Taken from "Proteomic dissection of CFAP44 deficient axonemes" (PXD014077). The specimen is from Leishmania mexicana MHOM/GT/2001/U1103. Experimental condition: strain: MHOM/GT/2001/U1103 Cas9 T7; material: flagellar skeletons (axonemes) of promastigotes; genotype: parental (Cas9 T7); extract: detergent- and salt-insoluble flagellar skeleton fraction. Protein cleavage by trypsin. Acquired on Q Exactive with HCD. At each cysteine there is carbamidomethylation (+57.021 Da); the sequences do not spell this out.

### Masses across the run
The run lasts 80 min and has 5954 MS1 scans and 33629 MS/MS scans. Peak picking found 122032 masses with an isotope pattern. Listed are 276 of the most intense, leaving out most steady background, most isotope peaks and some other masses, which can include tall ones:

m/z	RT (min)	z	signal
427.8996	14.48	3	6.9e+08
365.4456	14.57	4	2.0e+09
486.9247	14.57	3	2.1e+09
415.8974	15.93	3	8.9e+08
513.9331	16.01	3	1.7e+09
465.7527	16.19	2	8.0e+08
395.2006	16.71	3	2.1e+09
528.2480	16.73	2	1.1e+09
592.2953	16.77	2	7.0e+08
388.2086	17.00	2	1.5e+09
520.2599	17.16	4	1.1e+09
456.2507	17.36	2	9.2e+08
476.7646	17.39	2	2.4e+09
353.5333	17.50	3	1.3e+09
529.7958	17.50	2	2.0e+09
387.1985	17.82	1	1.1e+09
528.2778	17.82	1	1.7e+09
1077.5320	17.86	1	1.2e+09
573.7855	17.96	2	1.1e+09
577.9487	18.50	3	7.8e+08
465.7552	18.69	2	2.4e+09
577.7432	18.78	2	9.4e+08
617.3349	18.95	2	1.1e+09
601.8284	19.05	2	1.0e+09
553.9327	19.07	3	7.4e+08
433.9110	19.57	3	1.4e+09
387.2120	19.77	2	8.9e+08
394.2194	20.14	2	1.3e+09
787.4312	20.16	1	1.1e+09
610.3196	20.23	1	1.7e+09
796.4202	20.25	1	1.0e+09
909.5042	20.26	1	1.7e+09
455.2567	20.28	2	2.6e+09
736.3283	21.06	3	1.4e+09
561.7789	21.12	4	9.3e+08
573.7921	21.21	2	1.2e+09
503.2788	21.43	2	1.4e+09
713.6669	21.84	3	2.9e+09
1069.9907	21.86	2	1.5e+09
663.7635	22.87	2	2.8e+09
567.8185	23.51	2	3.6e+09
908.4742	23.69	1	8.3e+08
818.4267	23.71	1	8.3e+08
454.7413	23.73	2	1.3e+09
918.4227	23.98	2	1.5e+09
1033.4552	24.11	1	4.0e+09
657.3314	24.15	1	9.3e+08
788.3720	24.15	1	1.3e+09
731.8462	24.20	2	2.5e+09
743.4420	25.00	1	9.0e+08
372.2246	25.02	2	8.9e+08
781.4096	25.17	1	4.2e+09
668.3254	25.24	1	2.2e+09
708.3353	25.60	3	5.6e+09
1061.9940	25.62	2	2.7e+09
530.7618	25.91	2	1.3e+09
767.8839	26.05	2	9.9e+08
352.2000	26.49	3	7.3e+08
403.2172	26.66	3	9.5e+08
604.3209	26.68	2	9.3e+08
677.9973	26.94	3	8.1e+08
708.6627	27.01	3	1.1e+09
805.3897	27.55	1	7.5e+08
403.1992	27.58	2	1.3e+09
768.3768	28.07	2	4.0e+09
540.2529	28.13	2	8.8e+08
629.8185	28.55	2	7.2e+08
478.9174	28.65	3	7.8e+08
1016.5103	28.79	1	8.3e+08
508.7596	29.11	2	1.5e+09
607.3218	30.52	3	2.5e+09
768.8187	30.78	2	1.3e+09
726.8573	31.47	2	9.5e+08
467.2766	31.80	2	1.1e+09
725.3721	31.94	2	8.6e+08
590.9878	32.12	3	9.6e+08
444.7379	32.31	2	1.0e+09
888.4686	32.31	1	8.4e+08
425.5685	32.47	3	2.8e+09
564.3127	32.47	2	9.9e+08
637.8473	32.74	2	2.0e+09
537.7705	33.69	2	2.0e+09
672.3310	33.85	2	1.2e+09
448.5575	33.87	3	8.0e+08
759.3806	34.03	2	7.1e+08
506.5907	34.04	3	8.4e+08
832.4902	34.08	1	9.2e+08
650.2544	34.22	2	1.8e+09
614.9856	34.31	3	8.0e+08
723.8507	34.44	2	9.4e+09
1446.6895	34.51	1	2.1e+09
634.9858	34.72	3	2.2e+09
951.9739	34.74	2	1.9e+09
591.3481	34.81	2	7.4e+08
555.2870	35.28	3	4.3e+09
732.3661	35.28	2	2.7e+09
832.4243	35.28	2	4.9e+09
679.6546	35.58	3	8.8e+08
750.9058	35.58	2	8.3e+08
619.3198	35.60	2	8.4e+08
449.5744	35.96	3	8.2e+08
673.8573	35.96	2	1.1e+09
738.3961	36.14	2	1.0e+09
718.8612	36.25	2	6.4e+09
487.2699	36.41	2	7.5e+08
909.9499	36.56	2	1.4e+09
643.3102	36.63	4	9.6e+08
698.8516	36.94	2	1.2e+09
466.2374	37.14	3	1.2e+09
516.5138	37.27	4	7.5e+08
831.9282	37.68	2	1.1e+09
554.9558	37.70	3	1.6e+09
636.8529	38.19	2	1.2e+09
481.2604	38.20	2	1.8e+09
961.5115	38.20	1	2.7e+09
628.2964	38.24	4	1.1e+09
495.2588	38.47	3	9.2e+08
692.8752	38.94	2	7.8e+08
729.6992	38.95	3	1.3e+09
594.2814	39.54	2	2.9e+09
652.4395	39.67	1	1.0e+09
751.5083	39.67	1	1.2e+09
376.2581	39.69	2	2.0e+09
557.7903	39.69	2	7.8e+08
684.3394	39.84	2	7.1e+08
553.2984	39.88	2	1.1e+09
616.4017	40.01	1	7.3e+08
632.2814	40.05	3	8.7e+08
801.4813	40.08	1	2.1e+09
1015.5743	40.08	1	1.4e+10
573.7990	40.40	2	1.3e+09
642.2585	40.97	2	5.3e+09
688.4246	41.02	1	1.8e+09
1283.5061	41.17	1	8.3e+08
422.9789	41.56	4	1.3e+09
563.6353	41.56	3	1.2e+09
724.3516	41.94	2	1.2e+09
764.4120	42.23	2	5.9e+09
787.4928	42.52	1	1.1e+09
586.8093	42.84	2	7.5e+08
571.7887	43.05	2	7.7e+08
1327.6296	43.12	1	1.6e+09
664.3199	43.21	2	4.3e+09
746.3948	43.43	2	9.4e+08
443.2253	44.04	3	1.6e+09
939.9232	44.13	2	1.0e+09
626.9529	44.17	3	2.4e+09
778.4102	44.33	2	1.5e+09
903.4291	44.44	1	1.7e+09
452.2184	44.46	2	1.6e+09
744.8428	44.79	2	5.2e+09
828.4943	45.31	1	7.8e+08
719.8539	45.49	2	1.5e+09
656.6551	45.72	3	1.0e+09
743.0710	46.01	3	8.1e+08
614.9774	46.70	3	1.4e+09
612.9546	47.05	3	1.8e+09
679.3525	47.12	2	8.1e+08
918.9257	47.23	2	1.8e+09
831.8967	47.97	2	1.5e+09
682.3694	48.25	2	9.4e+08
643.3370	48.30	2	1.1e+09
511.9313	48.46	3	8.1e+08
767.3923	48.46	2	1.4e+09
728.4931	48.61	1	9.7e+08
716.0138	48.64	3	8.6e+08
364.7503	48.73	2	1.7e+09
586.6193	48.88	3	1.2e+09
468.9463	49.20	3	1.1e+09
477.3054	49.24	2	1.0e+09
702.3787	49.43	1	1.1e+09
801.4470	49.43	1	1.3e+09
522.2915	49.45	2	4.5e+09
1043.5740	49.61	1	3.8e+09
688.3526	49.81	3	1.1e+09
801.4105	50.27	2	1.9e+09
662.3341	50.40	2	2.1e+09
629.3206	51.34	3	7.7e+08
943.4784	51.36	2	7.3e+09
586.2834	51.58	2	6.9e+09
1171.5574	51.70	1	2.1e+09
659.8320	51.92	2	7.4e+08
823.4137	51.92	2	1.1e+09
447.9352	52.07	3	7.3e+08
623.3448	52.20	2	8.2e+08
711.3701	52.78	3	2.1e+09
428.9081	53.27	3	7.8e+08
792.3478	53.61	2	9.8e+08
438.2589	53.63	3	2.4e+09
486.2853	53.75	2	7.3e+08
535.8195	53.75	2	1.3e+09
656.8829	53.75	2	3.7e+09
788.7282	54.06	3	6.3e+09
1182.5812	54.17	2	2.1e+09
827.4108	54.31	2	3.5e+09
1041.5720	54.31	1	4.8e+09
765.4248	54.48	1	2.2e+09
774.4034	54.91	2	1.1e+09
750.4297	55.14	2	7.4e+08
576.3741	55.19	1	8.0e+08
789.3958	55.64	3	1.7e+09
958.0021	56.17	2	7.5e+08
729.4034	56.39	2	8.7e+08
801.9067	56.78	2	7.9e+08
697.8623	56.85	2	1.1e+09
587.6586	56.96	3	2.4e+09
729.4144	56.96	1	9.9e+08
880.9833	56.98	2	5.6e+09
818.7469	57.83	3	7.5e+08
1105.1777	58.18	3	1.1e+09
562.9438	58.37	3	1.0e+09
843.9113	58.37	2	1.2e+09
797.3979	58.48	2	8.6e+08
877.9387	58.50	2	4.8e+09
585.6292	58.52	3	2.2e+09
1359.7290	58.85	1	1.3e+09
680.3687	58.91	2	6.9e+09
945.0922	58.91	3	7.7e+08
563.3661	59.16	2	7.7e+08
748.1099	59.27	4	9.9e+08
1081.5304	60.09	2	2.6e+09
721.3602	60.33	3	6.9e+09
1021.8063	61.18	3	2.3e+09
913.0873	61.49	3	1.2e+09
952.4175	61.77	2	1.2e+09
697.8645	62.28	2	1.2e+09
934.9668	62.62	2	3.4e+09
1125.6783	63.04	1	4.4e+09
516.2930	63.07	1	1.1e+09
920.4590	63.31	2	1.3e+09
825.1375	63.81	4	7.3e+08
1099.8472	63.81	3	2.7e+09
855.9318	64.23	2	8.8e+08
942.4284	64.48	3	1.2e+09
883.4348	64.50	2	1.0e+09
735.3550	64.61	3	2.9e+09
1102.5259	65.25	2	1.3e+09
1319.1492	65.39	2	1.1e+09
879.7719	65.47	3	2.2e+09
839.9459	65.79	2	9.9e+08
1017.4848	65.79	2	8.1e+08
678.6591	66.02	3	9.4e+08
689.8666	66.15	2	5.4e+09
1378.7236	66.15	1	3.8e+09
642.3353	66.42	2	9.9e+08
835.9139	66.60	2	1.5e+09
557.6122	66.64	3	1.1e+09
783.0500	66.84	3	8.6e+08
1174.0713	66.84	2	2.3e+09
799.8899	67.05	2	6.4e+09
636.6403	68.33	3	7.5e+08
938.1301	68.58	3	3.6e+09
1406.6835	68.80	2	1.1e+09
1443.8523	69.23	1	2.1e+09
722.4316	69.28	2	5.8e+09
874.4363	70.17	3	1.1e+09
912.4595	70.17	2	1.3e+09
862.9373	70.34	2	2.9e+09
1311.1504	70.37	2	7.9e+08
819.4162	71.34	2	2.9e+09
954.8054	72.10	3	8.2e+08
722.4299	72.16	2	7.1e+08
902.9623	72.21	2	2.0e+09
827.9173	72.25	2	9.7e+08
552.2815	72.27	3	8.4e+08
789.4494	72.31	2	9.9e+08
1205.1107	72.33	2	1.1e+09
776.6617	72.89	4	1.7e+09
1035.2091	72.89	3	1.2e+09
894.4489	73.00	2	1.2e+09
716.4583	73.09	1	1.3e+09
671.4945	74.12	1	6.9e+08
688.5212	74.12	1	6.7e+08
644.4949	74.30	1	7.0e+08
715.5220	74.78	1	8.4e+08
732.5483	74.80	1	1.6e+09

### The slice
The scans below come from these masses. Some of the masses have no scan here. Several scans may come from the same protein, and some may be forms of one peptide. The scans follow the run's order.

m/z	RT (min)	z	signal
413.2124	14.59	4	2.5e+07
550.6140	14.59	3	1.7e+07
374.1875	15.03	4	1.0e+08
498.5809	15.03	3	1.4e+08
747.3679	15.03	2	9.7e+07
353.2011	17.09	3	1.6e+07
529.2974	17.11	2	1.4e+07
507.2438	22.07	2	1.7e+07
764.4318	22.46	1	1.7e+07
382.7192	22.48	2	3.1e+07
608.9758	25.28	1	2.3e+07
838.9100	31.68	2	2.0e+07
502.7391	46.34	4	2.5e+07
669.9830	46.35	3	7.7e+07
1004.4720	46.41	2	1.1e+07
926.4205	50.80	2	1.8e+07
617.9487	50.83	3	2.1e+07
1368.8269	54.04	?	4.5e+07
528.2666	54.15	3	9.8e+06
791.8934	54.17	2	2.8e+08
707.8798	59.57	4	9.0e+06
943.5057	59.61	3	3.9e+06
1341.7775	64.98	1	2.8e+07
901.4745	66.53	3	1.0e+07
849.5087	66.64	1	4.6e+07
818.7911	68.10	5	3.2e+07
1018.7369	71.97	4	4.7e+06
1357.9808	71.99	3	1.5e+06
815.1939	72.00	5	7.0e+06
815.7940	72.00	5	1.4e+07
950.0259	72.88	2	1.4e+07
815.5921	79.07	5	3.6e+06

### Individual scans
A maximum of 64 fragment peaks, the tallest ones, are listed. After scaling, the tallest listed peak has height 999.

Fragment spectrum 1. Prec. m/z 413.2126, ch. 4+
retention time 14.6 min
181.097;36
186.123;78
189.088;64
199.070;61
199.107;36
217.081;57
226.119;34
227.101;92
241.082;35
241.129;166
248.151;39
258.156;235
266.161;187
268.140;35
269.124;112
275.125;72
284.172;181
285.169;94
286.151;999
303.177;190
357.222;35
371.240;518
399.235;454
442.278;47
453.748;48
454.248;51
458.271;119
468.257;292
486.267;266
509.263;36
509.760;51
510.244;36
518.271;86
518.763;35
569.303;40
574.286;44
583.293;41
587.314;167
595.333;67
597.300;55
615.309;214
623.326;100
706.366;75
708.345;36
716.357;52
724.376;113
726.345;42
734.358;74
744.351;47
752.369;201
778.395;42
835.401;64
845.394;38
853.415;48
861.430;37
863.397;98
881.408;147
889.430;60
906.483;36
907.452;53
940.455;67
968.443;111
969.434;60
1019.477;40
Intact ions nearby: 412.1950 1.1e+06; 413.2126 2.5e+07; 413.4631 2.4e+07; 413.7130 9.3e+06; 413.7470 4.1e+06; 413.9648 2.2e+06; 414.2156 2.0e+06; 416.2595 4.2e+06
Identified fragments:
internal SE-CO 189.09
internal SE-H2O 199.07
internal SE 217.08
a2 258.16
y2-H2O 266.16
b2-H2O 268.14
b2-NH3 269.12
internal HH 275.13
y2 284.17
b2 286.15
internal TVR 357.22
a3 371.24
b3 399.24
y7²⁺ 453.75
y7²⁺ 13C 454.25
a4 458.27
b4-H2O 468.26
b4 486.27
y8-H2O²⁺ 509.26
y8-NH3²⁺ 509.76
y8²⁺ 518.27
a5 587.31
b5-H2O 597.30
b5 615.31
a6 716.36
b6-H2O 726.35
b6 744.35
b12²⁺ 752.37
b7 845.39
y7 906.48
Possible identities:
1. REISEETVREHHK (prob. 0.99)

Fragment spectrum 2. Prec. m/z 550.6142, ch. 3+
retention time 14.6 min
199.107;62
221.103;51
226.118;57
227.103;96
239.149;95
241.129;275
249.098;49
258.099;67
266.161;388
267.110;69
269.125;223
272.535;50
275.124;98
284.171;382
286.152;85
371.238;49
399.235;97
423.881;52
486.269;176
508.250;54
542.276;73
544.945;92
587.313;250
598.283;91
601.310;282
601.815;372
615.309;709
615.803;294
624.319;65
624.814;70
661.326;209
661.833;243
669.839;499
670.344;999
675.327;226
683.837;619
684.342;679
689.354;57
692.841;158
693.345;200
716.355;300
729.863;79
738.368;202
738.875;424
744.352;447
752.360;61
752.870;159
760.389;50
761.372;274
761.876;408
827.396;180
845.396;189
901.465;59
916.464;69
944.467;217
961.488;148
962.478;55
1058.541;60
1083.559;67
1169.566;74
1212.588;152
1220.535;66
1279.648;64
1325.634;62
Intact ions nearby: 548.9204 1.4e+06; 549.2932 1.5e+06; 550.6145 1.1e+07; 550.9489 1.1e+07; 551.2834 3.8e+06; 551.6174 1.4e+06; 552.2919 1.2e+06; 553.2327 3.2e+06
Same neutral mass as scan 1, in a different charge state and at about the same time. Shared peaks include scan 1's b2, b3, b4, b5, b6, b7, b12²⁺ and y2.
Identified fragments:
y2-H2O 266.16
b2-NH3 269.13
y2 284.17
b2 286.15
a3 371.24
b3 399.24
b4 486.27
b9-NH3²⁺ 542.28
prec-NH3³⁺ 544.95
a5 587.31
b5-NH3 598.28
b5 615.31
b11-NH3²⁺ 675.33
b11²⁺ 683.84
b11²⁺ 13C 684.34
y5-NH3 689.35
a6 716.36
y12-H2O²⁺ 738.37
b6 744.35
b12²⁺ 752.36
b7-H2O 827.40
b7 845.40
b8 944.47
b10-NH3 1212.59
Possible identities:
1. REISEETVREHHK (prob. 0.90)

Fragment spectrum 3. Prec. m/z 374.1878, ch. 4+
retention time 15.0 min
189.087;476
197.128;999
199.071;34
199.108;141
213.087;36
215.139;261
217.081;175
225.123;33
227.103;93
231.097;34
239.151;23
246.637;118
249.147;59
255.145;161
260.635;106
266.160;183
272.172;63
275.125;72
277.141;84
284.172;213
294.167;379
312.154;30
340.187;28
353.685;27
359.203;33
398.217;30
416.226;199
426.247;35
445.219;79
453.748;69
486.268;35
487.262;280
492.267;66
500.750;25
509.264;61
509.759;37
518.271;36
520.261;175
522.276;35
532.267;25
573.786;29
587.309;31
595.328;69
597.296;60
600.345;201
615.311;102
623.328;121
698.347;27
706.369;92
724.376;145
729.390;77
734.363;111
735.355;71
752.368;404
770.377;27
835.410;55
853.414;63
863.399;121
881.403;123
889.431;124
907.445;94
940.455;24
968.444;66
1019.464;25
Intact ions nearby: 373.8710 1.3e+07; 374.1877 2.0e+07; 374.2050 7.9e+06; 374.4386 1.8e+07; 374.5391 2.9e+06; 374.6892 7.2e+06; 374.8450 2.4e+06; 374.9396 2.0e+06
Relative to scan 1, the neutral mass is about 156.10 Da lighter. Recurring here: that scan's y2, y7²⁺ and y8²⁺.
Identified fragments:
a2 215.14
b2-H2O 225.12
y2-H2O 266.16
y2 284.17
b3-H2O 312.15
y5²⁺ 353.69
y7²⁺ 453.75
y8-H2O²⁺ 509.26
y8-NH3²⁺ 509.76
y8²⁺ 518.27
y4-H2O 532.27
y9-H2O²⁺ 573.79
y5 706.37
Possible identities:
1. EISEETVREHHK (prob. 0.90)

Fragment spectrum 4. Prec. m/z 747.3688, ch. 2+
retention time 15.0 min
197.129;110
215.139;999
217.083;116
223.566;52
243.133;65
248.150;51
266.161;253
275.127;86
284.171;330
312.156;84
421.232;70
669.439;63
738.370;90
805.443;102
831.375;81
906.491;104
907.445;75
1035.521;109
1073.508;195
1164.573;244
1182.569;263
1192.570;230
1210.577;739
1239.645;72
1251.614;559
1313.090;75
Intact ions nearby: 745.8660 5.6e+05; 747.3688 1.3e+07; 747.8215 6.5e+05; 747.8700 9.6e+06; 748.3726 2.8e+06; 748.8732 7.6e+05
Relative to scan 1, this peptide measures about 156.10 Da lighter. The peaks in common include that scan's y2 and y7. Moved by the same mass: that scan's b3 to 243.13 (b2 here).
Identified fragments:
a2 215.14
internal SE 217.08
b2 243.13
y2-H2O 266.16
internal HH 275.13
y2 284.17
b3-H2O 312.16
y3 421.23
prec-H2O²⁺ 738.37
y6 805.44
y7 906.49
y8 1035.52
b9 1073.51
y9 1164.57
a10 1182.57
b10-H2O 1192.57
b10 1210.58
y10 1251.61
Possible identities:
1. EISEETVREHHK (prob. 0.99)

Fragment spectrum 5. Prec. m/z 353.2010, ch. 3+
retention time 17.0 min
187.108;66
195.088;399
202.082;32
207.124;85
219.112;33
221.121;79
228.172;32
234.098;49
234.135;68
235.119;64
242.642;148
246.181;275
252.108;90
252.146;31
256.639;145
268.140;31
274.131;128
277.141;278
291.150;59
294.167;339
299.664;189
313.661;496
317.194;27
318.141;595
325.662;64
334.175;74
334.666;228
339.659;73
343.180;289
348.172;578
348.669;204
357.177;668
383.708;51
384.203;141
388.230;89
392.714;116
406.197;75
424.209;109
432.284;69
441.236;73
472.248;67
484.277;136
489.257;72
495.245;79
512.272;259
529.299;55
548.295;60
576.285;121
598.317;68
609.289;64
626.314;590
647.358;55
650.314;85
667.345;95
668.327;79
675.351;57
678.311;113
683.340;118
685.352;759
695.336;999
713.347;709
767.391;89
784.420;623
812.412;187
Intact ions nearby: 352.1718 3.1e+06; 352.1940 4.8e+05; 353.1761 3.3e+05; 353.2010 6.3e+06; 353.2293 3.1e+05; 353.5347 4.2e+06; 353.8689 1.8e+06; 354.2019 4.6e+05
Identified fragments:
internal SV 187.11
internal NS 202.08
internal FA 219.11
b3²⁺ 221.12
y2-H2O 228.17
y2 246.18
b4²⁺ 256.64
b2-NH3 277.14
b2 294.17
b5²⁺ 313.66
b6-H2O²⁺ 348.17
b6²⁺ 357.18
b3-NH3 424.21
y4 432.28
b3 441.24
a4 484.28
internal RFAN 489.26
b4-NH3 495.25
b4 512.27
y5-NH3 529.30
a5 598.32
b5-NH3 609.29
b5 626.31
a6 685.35
b6-H2O 695.34
b6 713.35
a7 784.42
b7 812.41
Possible identities:
1. HRFANSVVK (prob. 0.99)

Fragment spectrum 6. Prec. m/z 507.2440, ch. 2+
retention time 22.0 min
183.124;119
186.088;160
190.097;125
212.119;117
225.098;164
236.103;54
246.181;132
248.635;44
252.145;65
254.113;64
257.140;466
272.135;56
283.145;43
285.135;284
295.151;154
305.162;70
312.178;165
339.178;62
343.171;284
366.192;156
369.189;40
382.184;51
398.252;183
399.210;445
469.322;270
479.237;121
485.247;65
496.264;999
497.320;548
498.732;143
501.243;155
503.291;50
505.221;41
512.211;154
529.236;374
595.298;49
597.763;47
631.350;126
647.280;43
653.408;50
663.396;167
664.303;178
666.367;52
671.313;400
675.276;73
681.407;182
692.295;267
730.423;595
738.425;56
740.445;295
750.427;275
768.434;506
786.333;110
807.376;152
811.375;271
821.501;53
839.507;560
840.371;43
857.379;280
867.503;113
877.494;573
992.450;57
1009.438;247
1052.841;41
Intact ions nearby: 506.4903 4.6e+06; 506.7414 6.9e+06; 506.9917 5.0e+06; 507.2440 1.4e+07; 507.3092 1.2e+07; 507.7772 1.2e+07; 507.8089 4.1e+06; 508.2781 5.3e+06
Identified fragments:
y2-NH3 305.16
b3 343.17
b4-H2O 382.18
y3 485.25
prec-NH3²⁺ 498.73
a5 501.24
b5-NH3 512.21
b5 529.24
a6 664.30
y5 671.31
b6-NH3 675.28
b6 692.30
y6 786.33
y7 857.38
Possible identities:
1. RADGEYFR (prob. 0.99)

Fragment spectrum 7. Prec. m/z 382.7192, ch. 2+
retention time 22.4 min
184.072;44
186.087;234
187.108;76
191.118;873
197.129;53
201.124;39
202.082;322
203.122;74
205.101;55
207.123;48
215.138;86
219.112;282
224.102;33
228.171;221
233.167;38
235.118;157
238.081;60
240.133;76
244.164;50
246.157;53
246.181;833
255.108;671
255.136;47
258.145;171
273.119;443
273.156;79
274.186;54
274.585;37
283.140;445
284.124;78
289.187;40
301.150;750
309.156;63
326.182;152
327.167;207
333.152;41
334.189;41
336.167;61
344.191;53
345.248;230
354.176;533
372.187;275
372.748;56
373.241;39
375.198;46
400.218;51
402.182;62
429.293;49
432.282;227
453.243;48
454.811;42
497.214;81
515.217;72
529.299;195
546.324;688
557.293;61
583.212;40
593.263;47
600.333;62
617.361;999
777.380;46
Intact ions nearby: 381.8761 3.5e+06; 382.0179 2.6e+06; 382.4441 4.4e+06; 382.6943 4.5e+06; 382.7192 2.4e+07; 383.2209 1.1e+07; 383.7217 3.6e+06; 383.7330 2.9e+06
Relative to scan 5, the neutral mass is about 293.16 Da lighter. Shared peaks include that scan's y2 and y4. Shifted by that mass: scan 5's b4 to 219.11 (b2 here), b5 to 333.15 (b3 here).
Identified fragments:
internal NS-H2O 184.07
internal AN 186.09
internal SV 187.11
a2 191.12
internal NS 202.08
b2 219.11
y2-H2O 228.17
y2 246.18
internal ANS-H2O 255.11
internal ANS 273.12
internal NSV-H2O 283.14
internal NSV 301.15
b3 333.15
y3 345.25
internal ANSV 372.19
internal NSVV 400.22
y4 432.28
y5-NH3 529.30
y5 546.32
y6-NH3 600.33
y6 617.36
Possible identities:
1. FANSVVK (prob. 0.99)

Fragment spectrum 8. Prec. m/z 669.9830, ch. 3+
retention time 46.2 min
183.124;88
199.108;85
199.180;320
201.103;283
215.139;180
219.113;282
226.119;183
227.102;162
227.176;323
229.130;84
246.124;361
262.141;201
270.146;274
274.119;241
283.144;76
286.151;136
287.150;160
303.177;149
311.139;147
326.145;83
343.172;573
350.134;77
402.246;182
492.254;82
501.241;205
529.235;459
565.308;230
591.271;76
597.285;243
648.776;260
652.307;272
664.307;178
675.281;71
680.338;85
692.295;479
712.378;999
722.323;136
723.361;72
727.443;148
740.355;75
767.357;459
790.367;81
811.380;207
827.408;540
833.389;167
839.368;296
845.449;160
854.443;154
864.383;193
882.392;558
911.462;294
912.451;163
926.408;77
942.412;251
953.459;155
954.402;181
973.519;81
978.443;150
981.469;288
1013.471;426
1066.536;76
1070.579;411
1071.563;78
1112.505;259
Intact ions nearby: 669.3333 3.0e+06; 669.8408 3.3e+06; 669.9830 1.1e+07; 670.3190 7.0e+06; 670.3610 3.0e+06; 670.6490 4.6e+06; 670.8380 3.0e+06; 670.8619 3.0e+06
Relative to scan 6, this peptide measures about 994.45 Da heavier. Shared peaks include that scan's b3, b5 and b6.
Identified fragments:
y2-NH3 229.13
internal YF-CO 283.14
y3-NH3 286.15
y3 303.18
internal YF 311.14
b3-NH3 326.15
b3 343.17
internal GEY 350.13
y4 402.25
a5 501.24
b5 529.24
y5 565.31
b10²⁺ 591.27
b11²⁺ 648.78
prec-NH3³⁺ 664.31
b6-NH3 675.28
b6 692.30
y6 712.38
b12²⁺ 722.32
y12²⁺ 740.36
y7 827.41
y14²⁺ 833.39
b7 839.37
y15-NH3²⁺ 882.39
y16²⁺ 926.41
b8-NH3 978.44
y9 1013.47
Possible identities:
1. RADGEYFRADDFYVGAR (prob. 0.99)

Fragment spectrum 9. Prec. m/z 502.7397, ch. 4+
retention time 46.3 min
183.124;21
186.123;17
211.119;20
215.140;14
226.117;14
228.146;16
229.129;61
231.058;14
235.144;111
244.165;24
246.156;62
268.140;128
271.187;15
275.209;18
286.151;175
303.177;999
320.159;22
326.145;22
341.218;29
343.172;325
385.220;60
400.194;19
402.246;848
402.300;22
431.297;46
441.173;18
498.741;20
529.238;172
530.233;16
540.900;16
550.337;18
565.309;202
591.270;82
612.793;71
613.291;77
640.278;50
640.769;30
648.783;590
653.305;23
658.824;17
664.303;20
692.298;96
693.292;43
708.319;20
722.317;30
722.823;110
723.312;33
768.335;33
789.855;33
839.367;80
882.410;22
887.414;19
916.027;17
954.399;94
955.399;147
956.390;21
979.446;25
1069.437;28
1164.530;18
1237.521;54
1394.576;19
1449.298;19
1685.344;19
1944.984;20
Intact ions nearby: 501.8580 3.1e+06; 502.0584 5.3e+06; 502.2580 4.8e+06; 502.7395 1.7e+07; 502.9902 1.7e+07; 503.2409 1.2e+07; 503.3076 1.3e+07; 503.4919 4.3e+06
Same neutral mass as scan 8, at another charge and at about the same time. Shared peaks include that scan's b6, b7, b10²⁺, b11²⁺, b12²⁺, y3, y4 and y5.
Identified fragments:
b2-NH3 211.12
b2 228.15
y2-NH3 229.13
y2 246.16
y3-NH3 286.15
y3 303.18
internal YVG 320.16
b3-NH3 326.15
b3 343.17
y4-NH3 385.22
b4 400.19
y4 402.25
b5 529.24
y5 565.31
b10²⁺ 591.27
b11²⁺ 648.78
y11²⁺ 658.82
a6 664.30
b6 692.30
b12²⁺ 722.32
b7 839.37
Possible identities:
1. RADGEYFRADDFYVGAR (prob. 0.99)

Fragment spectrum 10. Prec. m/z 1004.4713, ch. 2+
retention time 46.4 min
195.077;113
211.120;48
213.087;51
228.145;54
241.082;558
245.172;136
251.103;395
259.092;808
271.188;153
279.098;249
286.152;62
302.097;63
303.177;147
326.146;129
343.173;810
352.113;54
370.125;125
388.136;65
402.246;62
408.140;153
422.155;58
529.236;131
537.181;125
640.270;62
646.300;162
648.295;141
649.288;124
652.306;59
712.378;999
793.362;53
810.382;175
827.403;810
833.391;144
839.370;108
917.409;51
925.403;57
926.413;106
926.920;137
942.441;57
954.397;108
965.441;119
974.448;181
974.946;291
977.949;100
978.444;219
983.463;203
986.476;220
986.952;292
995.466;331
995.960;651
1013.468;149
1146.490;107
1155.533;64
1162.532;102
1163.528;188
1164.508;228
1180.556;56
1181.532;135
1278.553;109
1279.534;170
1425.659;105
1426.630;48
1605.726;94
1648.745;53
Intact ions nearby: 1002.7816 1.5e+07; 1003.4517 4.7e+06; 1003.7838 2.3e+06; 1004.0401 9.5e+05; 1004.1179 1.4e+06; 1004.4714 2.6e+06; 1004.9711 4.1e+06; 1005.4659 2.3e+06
Same neutral mass as scan 8, at another charge and at about the same time. Shared peaks include scan 8's b7, y3, y4, y6, y7, y9, y14²⁺ and y16²⁺.
Identified fragments:
b2-NH3 211.12
b2 228.15
y3-NH3 286.15
internal DGE 302.10
y3 303.18
b3-NH3 326.15
b3 343.17
y4 402.25
b5 529.24
b11-NH3²⁺ 640.27
y6 712.38
y7-NH3 810.38
y7 827.40
y14²⁺ 833.39
b7 839.37
b16²⁺ 917.41
y8-NH3 925.40
y16²⁺ 926.41
y16²⁺ 13C 926.92
y8 942.44
b8-NH3 978.44
b8 995.47
prec-NH3²⁺ 995.96
y9 1013.47
b10-H2O 1163.53
b10-NH3 1164.51
b10 1181.53
b11-H2O 1278.55
b11-NH3 1279.53
y14-NH3 1648.75
Possible identities:
1. RADGEYFRADDFYVGAR (prob. 0.99)

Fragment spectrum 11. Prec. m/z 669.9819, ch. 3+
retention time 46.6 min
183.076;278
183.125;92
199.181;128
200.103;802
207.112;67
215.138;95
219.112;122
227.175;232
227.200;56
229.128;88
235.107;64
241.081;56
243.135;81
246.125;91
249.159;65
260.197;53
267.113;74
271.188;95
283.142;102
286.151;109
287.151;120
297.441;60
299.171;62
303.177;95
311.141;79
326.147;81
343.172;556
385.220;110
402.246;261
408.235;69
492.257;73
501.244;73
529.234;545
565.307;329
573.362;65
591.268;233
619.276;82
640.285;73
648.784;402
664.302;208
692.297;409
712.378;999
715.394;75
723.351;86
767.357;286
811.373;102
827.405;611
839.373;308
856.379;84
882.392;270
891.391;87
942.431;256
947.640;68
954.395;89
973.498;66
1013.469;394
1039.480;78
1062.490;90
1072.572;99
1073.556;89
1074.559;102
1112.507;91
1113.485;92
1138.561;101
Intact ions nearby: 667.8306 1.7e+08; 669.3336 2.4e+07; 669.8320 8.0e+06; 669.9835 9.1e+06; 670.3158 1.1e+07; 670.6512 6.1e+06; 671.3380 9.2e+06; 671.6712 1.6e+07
Same precursor as scan 8 and at about the same time. Recurring here: scan 8's b10²⁺, b11²⁺, y3, y4, y5, y6, y7 and y9.
Identified fragments:
y2-NH3 229.13
internal YF-CO 283.14
y3-NH3 286.15
y3 303.18
internal YF 311.14
b3-NH3 326.15
b3 343.17
y4-NH3 385.22
y4 402.25
a5 501.24
b5 529.23
y5 565.31
b10²⁺ 591.27
b11²⁺ 648.78
prec-NH3³⁺ 664.30
b6 692.30
y6 712.38
a7 811.37
y7 827.41
b7 839.37
y15-NH3²⁺ 882.39
y8 942.43
y9 1013.47
Possible identities:
1. RADGEYFRADDFYVGAR (prob. 0.99)

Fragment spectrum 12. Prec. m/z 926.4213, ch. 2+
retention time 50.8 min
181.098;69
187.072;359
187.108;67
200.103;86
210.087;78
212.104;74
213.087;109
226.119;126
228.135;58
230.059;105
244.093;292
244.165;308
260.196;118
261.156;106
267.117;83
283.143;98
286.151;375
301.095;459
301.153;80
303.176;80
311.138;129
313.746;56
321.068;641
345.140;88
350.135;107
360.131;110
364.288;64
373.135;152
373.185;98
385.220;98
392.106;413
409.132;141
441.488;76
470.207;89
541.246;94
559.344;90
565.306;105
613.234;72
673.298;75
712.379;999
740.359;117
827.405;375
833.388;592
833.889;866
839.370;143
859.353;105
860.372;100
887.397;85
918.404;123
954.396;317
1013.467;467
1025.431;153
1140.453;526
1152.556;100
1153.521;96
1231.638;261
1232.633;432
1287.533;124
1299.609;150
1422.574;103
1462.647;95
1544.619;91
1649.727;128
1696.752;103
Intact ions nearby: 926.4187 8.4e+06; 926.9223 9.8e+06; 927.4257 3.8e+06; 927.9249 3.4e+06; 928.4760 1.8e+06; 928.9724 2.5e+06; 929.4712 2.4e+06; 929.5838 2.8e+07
Relative to scan 11, the neutral mass is about 156.10 Da lighter. Shared peaks include that scan's y3, y5, y6, y7 and y9. Shifted by that mass: that scan's b3 to 187.07 (b2 here), b5 to 373.14 (b4 here).
Identified fragments:
b2 187.07
internal VGA 228.14
b3 244.09
internal YF-CO 283.14
y3-NH3 286.15
y3 303.18
internal YF 311.14
a4 345.14
internal GEY 350.14
b4 373.14
y4-NH3 385.22
y5 565.31
y6 712.38
y12²⁺ 740.36
y7 827.41
y14²⁺ 833.39
y14²⁺ 13C 833.89
b7 839.37
y9 1013.47
b9 1025.43
b10 1140.45
y10-NH3 1152.56
b11 1287.53
y11-NH3 1299.61
Possible identities:
1. ADGEYFRADDFYVGAR (prob. 0.99)

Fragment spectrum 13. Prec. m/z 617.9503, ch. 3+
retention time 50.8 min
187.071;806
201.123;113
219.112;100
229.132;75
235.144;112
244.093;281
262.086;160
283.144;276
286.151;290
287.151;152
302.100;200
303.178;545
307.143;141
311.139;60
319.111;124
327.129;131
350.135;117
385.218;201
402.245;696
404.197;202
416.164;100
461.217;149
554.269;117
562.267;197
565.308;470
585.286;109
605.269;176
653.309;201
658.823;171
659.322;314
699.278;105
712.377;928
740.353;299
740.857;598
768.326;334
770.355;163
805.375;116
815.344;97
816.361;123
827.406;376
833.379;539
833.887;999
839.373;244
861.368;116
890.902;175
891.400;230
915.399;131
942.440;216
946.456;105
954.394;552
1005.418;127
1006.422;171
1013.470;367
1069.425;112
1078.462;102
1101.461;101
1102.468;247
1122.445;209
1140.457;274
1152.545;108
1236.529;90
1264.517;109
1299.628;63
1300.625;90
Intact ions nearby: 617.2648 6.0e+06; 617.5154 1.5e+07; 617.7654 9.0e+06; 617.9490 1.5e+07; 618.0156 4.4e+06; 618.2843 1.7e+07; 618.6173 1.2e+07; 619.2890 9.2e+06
The same neutral mass as scan 12, at another charge and at about the same time. Shared peaks include scan 12's b10, y3, y5, y6, y7, y9, y12²⁺ and y14²⁺.
Identified fragments:
b2 187.07
y2-NH3 229.13
b3 244.09
internal YF-CO 283.14
y3-NH3 286.15
internal DGE 302.10
y3 303.18
internal YF 311.14
internal GEY 350.14
y4-NH3 385.22
y4 402.25
y5 565.31
y10²⁺ 585.29
y11²⁺ 658.82
y6 712.38
y12²⁺ 740.35
y7 827.41
y14²⁺ 833.38
y14²⁺ 13C 833.89
b7 839.37
y15²⁺ 890.90
y15²⁺ 13C 891.40
y8 942.44
y9 1013.47
b10-H2O 1122.45
b10 1140.46
y10-NH3 1152.55
y11-NH3 1299.63
y11-NH3 13C 1300.63
Possible identities:
1. ADGEYFRADDFYVGAR (prob. 0.99)

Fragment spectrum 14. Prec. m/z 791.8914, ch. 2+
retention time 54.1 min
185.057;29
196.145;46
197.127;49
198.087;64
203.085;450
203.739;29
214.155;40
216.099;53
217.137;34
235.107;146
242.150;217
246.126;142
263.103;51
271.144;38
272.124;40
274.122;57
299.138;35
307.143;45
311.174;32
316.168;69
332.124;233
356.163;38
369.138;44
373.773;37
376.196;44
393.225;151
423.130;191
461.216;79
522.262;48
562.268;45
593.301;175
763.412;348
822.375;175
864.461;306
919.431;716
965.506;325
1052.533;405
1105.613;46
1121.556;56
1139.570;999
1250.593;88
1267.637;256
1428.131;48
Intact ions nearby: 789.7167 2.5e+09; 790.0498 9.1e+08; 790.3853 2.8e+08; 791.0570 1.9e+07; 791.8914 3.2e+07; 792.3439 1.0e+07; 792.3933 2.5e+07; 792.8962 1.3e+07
Identified fragments:
internal QS-H2O 198.09
b2 203.09
internal LQ-CO 214.16
internal QS 216.10
internal LQ 242.15
internal AEA 272.12
b3 316.17
y3-NH3 376.20
y3 393.23
y4 522.26
y5 593.30
y7 763.41
y8 864.46
y9 965.51
y10 1052.53
y11-H2O 1121.56
y11 1139.57
y12-NH3 1250.59
y12 1267.64
Possible identities:
1. AMLQSSTTGLAEAFR (prob. 0.90)

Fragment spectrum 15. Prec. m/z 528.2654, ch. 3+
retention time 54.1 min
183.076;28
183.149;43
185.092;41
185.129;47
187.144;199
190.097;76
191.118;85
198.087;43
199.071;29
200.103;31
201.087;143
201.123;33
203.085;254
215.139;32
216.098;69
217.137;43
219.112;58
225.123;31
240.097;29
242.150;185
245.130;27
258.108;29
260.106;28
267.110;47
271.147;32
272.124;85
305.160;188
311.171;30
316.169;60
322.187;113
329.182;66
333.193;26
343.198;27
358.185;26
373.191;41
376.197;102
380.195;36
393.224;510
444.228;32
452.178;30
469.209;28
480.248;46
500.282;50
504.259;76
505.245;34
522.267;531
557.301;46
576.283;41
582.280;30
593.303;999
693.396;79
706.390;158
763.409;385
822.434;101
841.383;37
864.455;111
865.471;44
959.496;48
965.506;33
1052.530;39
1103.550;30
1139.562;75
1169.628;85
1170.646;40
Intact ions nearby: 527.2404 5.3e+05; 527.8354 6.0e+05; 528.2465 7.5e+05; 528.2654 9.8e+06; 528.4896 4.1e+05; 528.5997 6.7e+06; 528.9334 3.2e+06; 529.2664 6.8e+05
The same neutral mass as scan 14, in a different charge state and at about the same time. Recurring here: that scan's y3, y4, y5, y7, y8, y9, y10 and y11.
Identified fragments:
internal AE-H2O 183.08
internal LA 185.13
internal AF-CO 191.12
internal QS-H2O 198.09
internal AE 201.09
b2 203.09
internal QS 216.10
internal ML-CO 217.14
internal AF 219.11
internal LQ 242.15
internal ML 245.13
internal AEA 272.12
y2-NH3 305.16
internal LQS-H2O 311.17
b3 316.17
y2 322.19
internal LQS 329.18
internal TGLA 343.20
internal MLQ 373.19
y3-NH3 376.20
y3 393.22
b4 444.23
y4-H2O 504.26
y4-NH3 505.25
y4 522.27
y5-NH3 576.28
y5 593.30
y6 706.39
y7 763.41
y8 864.46
y9 965.51
y10 1052.53
y11 1139.56
Possible identities:
1. AMLQSSTTGLAEAFR (prob. 0.90)

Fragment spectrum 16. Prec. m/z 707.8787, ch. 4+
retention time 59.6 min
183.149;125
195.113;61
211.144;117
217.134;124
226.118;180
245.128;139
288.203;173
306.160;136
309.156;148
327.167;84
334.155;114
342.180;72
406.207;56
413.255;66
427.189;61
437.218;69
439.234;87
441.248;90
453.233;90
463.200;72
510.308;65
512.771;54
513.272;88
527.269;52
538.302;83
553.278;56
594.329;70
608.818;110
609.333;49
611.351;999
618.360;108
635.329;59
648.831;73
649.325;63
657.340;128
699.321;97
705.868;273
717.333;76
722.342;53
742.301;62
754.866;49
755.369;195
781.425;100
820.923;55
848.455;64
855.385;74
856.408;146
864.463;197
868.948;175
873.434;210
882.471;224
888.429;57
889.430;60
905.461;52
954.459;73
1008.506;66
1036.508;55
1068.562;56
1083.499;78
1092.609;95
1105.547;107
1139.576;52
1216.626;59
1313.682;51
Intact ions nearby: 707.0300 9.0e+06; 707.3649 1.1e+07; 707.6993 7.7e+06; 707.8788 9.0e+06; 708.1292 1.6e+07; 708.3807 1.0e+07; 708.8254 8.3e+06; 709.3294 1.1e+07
Identified fragments:
internal PGA 226.12
internal PGAT 327.17
internal PPF 342.18
y10³⁺ 406.21
y7²⁺ 437.22
internal PPPF 439.23
internal PPFV 441.25
b10-NH3²⁺ 538.30
y10²⁺ 608.82
b6 618.36
y11-NH3²⁺ 648.83
y11²⁺ 657.34
internal PPCSTR 699.32
y12²⁺ 705.87
b7 781.43
y7-NH3 856.41
b8-H2O 864.46
y16²⁺ 868.95
y7 873.43
b8 882.47
b10 1092.61
y10 1216.63
y11 1313.68
Possible identities:
1. KFGITAYTPIPGATPPPFVPPCSTRR (prob. 0.90)

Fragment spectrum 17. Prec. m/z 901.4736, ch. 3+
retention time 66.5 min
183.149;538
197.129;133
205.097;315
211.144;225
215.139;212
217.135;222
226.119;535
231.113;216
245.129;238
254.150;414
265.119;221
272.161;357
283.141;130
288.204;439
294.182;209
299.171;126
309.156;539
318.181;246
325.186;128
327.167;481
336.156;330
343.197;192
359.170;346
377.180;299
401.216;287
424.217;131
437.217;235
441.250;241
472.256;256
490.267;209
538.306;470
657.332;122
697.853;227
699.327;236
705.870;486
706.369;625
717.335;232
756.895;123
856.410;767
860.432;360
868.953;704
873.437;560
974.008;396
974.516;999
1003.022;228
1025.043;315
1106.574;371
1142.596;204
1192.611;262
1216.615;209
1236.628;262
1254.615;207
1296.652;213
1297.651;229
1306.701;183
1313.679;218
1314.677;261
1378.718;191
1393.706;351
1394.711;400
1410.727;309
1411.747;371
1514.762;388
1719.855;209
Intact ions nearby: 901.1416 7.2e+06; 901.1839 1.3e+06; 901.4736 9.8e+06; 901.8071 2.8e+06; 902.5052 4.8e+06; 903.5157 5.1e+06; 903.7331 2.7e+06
Identified fragments:
b2 205.10
internal PGA 226.12
internal GIT-H2O 254.15
internal GIT 272.16
internal VPP 294.18
b3 318.18
internal PGAT 327.17
internal TAY 336.16
internal GITA 343.20
b4-H2O 401.22
internal PGATP 424.22
y7²⁺ 437.22
internal PPFV 441.25
b5-H2O 472.26
b5 490.27
internal PPPFV 538.31
y11²⁺ 657.33
internal PPCSTR 699.33
y12²⁺ 705.87
y12²⁺ 13C 706.37
y7-NH3 856.41
y16-NH3²⁺ 860.43
y16²⁺ 868.95
y7 873.44
y18²⁺ 974.01
y18²⁺ 13C 974.52
y10 1216.62
y11-NH3 1296.65
y11-NH3 13C 1297.65
y11 1313.68
y11 13C 1314.68
y12-NH3 1393.71
y12-NH3 13C 1394.71
y12 1410.73
y16-NH3 1719.86
Possible identities:
1. FGITAYTPIPGATPPPFVPPCSTRR selected as M+2 (prob. 0.90)

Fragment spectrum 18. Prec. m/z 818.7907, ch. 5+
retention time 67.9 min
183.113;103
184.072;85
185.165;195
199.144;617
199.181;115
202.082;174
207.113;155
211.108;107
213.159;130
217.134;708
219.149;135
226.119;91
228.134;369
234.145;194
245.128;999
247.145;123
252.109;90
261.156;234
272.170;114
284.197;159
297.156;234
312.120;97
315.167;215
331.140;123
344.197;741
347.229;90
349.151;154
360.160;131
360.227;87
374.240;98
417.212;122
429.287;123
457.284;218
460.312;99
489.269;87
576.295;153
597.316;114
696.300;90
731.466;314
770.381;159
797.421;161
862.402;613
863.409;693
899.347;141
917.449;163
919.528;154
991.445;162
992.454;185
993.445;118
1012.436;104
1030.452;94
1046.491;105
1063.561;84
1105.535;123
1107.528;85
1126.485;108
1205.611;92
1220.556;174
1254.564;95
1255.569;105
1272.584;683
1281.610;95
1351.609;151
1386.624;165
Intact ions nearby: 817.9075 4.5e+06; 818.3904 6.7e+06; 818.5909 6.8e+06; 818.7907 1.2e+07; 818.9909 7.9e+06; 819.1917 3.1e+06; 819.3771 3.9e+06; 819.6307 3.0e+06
Identified fragments:
b2 199.14
y2 261.16
internal LNS-H2O 297.16
internal LNS 315.17
internal NSF-H2O 331.14
internal PFV 344.20
internal NSF 349.15
internal FVI 360.23
y3 374.24
internal PFVI 457.28
y4 489.27
y5 576.30
y7 770.38
y8 917.45
y9 1046.49
b19²⁺ 1063.56
y11-H2O 1254.56
y11-NH3 1255.57
y11 1272.58
y12 1386.62
Possible identities:
1. VVLNSFPFVILNSDEHSLNYM(+15.99)EHNPEEFGHSDINK selected as M+2 (prob. 0.75)
2. VVLN(+0.98)SFPFVILNSDEHSLNYM(+15.99)EHNPEEFGHSDINK selected as M+1 (prob. 0.05)
Deamidation and a 13C precursor both add about 1 Da.

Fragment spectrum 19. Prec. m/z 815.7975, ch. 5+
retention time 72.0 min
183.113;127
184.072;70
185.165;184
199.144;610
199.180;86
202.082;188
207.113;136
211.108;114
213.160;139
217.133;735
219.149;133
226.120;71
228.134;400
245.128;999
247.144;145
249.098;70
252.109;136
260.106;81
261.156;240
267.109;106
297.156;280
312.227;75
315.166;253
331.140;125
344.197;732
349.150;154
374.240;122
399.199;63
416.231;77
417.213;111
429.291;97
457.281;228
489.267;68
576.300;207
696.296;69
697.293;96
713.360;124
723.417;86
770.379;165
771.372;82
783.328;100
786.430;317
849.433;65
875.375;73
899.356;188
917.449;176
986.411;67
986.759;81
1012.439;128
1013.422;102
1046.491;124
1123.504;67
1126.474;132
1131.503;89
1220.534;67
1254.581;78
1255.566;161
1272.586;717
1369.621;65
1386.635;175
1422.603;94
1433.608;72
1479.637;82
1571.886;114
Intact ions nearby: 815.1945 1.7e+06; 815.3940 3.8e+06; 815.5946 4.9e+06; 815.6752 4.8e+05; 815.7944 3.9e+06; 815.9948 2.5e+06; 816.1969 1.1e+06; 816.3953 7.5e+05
Identified fragments:
b2 199.14
y2 261.16
internal LNS-H2O 297.16
b3 312.23
internal LNS 315.17
internal NSF-H2O 331.14
internal PFV 344.20
internal NSF 349.15
y3 374.24
internal PFVI 457.28
y4 489.27
y5 576.30
internal PEEFGH 697.29
y6 713.36
y7 770.38
y8 917.45
y9 1046.49
y11-H2O 1254.58
y11-NH3 1255.57
y11 1272.59
y12 1386.64
Possible identities:
1. VVLNSFPFVILNSDEHSLNYMEHNPEEFGHSDINK selected as M+3 (prob. 0.35)
2. VVLNSFPFVILNSDEHSLN(+0.98)YMEHNPEEFGHSDINK selected as M+2 (prob. 0.35)
3. VVLNSFPFVILN(+0.98)SDEHSLNYMEHNPEEFGHSDINK selected as M+2 (prob. 0.15)
Deamidation and a 13C precursor both add about 1 Da.

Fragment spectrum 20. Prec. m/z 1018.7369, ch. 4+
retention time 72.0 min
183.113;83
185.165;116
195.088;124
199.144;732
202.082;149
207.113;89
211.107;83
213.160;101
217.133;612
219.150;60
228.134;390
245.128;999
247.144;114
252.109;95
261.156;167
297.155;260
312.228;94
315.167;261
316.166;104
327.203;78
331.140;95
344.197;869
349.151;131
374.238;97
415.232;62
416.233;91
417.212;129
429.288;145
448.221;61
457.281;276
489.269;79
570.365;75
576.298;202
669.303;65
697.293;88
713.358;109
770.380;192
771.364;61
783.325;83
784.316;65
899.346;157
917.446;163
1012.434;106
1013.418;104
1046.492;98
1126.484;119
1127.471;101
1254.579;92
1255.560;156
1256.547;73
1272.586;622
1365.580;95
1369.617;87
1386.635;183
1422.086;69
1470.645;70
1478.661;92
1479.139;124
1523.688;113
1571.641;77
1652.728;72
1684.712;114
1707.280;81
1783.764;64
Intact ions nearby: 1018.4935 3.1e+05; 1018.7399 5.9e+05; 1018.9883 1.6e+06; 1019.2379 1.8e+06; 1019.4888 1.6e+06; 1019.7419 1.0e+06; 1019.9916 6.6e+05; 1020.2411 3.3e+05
Identified fragments:
b2 199.14
y2 261.16
internal LNS-H2O 297.16
b3 312.23
internal LNS 315.17
internal VLN 327.20
internal NSF-H2O 331.14
internal PFV 344.20
internal NSF 349.15
y3 374.24
internal PFVI 457.28
y4 489.27
internal PFVIL 570.37
y5 576.30
internal PEEFGH 697.29
y6 713.36
y7 770.38
y8 917.45
y9 1046.49
y11-H2O 1254.58
y11-NH3 1255.56
y11 1272.59
y12 1386.64
y13 1523.69
y14 1652.73
y15 1783.76
Possible identities:
1. VVLNSFPFVILNSDEHSLNYMEHNPEEFGHSDINK (prob. 0.99)

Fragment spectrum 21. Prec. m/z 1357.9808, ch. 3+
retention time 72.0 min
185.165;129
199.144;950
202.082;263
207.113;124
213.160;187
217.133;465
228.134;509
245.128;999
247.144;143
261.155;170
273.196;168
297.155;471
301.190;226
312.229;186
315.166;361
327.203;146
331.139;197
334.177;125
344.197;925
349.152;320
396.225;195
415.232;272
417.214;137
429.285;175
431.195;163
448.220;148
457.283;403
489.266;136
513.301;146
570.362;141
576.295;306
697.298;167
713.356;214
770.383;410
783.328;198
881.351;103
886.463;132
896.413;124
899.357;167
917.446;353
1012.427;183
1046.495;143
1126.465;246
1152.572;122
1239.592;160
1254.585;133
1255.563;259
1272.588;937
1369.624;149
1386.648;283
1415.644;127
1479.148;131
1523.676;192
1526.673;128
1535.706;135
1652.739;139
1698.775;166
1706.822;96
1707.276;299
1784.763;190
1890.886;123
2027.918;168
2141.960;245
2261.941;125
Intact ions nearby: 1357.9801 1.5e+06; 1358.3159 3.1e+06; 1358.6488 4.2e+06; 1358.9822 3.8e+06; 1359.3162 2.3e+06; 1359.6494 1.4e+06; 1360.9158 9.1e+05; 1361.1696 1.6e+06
Same neutral mass as scan 20, at another charge and at about the same time. Recurring here: that scan's y6, y7, y8, y9, y11, y12, y13 and y14.
Identified fragments:
b2 199.14
y2 261.16
internal LNS-H2O 297.16
b3 312.23
internal LNS 315.17
internal VLN 327.20
internal NSF-H2O 331.14
internal PFV 344.20
internal NSF 349.15
internal PFVI 457.28
y4 489.27
b5 513.30
internal PFVIL 570.36
y5 576.30
internal PEEFGH 697.30
y6 713.36
y7 770.38
y8 917.45
y9 1046.50
y11-H2O 1254.59
y11-NH3 1255.56
y11 1272.59
y12-NH3 1369.62
y12 1386.65
y13 1523.68
y26-NH3²⁺ 1526.67
y14 1652.74
Possible identities:
1. VVLNSFPFVILNSDEHSLNYMEHNPEEFGHSDINK (prob. 0.90)

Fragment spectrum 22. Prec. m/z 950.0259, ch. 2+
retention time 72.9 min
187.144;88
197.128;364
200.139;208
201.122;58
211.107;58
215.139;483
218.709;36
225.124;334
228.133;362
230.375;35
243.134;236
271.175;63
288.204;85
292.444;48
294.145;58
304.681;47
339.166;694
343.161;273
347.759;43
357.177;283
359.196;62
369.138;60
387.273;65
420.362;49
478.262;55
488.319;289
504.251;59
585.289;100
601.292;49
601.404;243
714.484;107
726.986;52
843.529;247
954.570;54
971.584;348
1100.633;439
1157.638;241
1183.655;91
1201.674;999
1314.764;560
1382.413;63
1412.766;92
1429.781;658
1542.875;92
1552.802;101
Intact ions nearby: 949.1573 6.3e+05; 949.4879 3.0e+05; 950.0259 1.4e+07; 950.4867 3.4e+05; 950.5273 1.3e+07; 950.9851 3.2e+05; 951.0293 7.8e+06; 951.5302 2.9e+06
Identified fragments:
internal LN-CO 200.14
internal TV 201.12
a2 215.14
b2-H2O 225.12
internal LN 228.13
b2 243.13
y2-NH3 271.18
y2 288.20
b3-H2O 339.17
internal NLD 343.16
b3 357.18
y3 387.27
y4 488.32
b5 585.29
y5 601.40
y6 714.48
y7 843.53
y8-NH3 954.57
y8 971.58
y9 1100.63
y10-H2O 1183.66
y10 1201.67
y11 1314.76
y12-NH3 1412.77
y12 1429.78
y13 1542.88
Possible identities:
1. ELNLDITEQEILTVLR (prob. 0.99)

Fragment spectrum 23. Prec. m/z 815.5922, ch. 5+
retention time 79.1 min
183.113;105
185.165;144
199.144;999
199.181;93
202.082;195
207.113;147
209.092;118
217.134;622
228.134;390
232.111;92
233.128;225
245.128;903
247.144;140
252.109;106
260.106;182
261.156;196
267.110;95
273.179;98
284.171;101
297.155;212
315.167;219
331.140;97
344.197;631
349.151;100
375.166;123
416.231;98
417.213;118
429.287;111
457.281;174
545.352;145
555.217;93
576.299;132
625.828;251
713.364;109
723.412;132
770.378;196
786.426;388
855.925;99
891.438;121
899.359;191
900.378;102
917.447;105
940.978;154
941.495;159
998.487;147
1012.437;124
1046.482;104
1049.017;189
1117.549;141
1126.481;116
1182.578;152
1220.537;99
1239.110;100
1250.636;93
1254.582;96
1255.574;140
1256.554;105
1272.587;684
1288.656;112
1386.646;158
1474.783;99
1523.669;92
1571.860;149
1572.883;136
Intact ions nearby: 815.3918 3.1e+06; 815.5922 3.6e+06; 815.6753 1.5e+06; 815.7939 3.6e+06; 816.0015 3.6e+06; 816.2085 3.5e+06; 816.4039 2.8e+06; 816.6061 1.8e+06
Identified fragments:
b2 199.14
y2 261.16
internal LNS-H2O 297.16
internal LNS 315.17
internal NSF-H2O 331.14
internal PFV 344.20
internal NSF 349.15
internal PFVI 457.28
y5 576.30
y6 713.36
y7 770.38
y8 917.45
b17-H2O²⁺ 940.98
y9 1046.48
y11-H2O 1254.58
y11 1272.59
Possible identities:
1. VVLNSFPFVILNSDEHSLNYMEHNPEEFGHSDINK selected as M+2 (prob. 0.75)
2. VVLN(+0.98)SFPFVILNSDEHSLNYMEHNPEEFGHSDINK selected as M+1 (prob. 0.05)
Deamidation and a 13C precursor both add about 1 Da.

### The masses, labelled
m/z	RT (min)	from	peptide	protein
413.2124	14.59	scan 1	REISEETVREHHK	DM10 domain-containing protein (E9AYY9)
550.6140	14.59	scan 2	REISEETVREHHK	DM10 domain-containing protein (E9AYY9)
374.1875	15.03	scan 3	EISEETVREHHK	DM10 domain-containing protein (E9AYY9)
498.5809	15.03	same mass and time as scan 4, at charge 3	EISEETVREHHK	DM10 domain-containing protein (E9AYY9)
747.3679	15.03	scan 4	EISEETVREHHK	DM10 domain-containing protein (E9AYY9)
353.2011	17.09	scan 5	HRFANSVVK	DM10 domain-containing protein (E9AYY9)
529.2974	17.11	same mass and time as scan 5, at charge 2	HRFANSVVK	DM10 domain-containing protein (E9AYY9)
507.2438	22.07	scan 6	RADGEYFR	DM10 domain-containing protein (E9AYY9)
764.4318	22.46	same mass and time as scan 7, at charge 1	FANSVVK	DM10 domain-containing protein (E9AYY9)
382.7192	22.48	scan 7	FANSVVK	DM10 domain-containing protein (E9AYY9)
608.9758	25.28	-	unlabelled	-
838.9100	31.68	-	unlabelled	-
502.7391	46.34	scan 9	RADGEYFRADDFYVGAR	DM10 domain-containing protein (E9AYY9)
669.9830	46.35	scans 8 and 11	RADGEYFRADDFYVGAR	DM10 domain-containing protein (E9AYY9)
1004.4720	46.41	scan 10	RADGEYFRADDFYVGAR	DM10 domain-containing protein (E9AYY9)
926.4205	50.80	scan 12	ADGEYFRADDFYVGAR	DM10 domain-containing protein (E9AYY9)
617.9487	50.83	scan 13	ADGEYFRADDFYVGAR	DM10 domain-containing protein (E9AYY9)
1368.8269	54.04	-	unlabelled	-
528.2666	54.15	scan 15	AMLQSSTTGLAEAFR	DM10 domain-containing protein (E9AYY9)
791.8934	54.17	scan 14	AMLQSSTTGLAEAFR	DM10 domain-containing protein (E9AYY9)
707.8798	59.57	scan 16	KFGITAYTPIPGATPPPFVPPCSTRR	DM10 domain-containing protein (E9AYY9)
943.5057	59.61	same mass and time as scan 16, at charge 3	KFGITAYTPIPGATPPPFVPPCSTRR	DM10 domain-containing protein (E9AYY9)
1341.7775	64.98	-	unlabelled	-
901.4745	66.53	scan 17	FGITAYTPIPGATPPPFVPPCSTRR selected as M+2	DM10 domain-containing protein (E9AYY9)
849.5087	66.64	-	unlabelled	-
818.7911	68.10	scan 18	VVLNSFPFVILNSDEHSLNYM(+15.99)EHNPEEFGHSDINK selected as M+2 (uncertain)	DM10 domain-containing protein (E9AYY9), if the peptide is right
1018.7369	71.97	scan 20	VVLNSFPFVILNSDEHSLNYMEHNPEEFGHSDINK	DM10 domain-containing protein (E9AYY9)
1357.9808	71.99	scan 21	VVLNSFPFVILNSDEHSLNYMEHNPEEFGHSDINK	DM10 domain-containing protein (E9AYY9)
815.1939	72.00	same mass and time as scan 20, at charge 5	VVLNSFPFVILNSDEHSLNYMEHNPEEFGHSDINK	DM10 domain-containing protein (E9AYY9)
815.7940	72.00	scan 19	VVLNSFPFVILNSDEHSLNYMEHNPEEFGHSDINK selected as M+3 (uncertain)	DM10 domain-containing protein (E9AYY9)
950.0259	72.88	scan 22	ELNLDITEQEILTVLR	DM10 domain-containing protein (E9AYY9)
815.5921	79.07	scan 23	VVLNSFPFVILNSDEHSLNYMEHNPEEFGHSDINK selected as M+2 (uncertain)	DM10 domain-containing protein (E9AYY9), if the peptide is right

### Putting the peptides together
- Scans 1, 2, 3, 4, 5, 6, 7, 8, 9, 10, 11, 12, 13, 14, 15, 16, 17, 19, 20, 21 and 22: 12 peptides of DM10 domain-containing protein (LMXM_27_0870, E9AYY9). These scans cover residues 372-409, 418-426, 479-530, 537-551 and 572-587 of its 756 residues. Scans 18 and 23 may belong here too.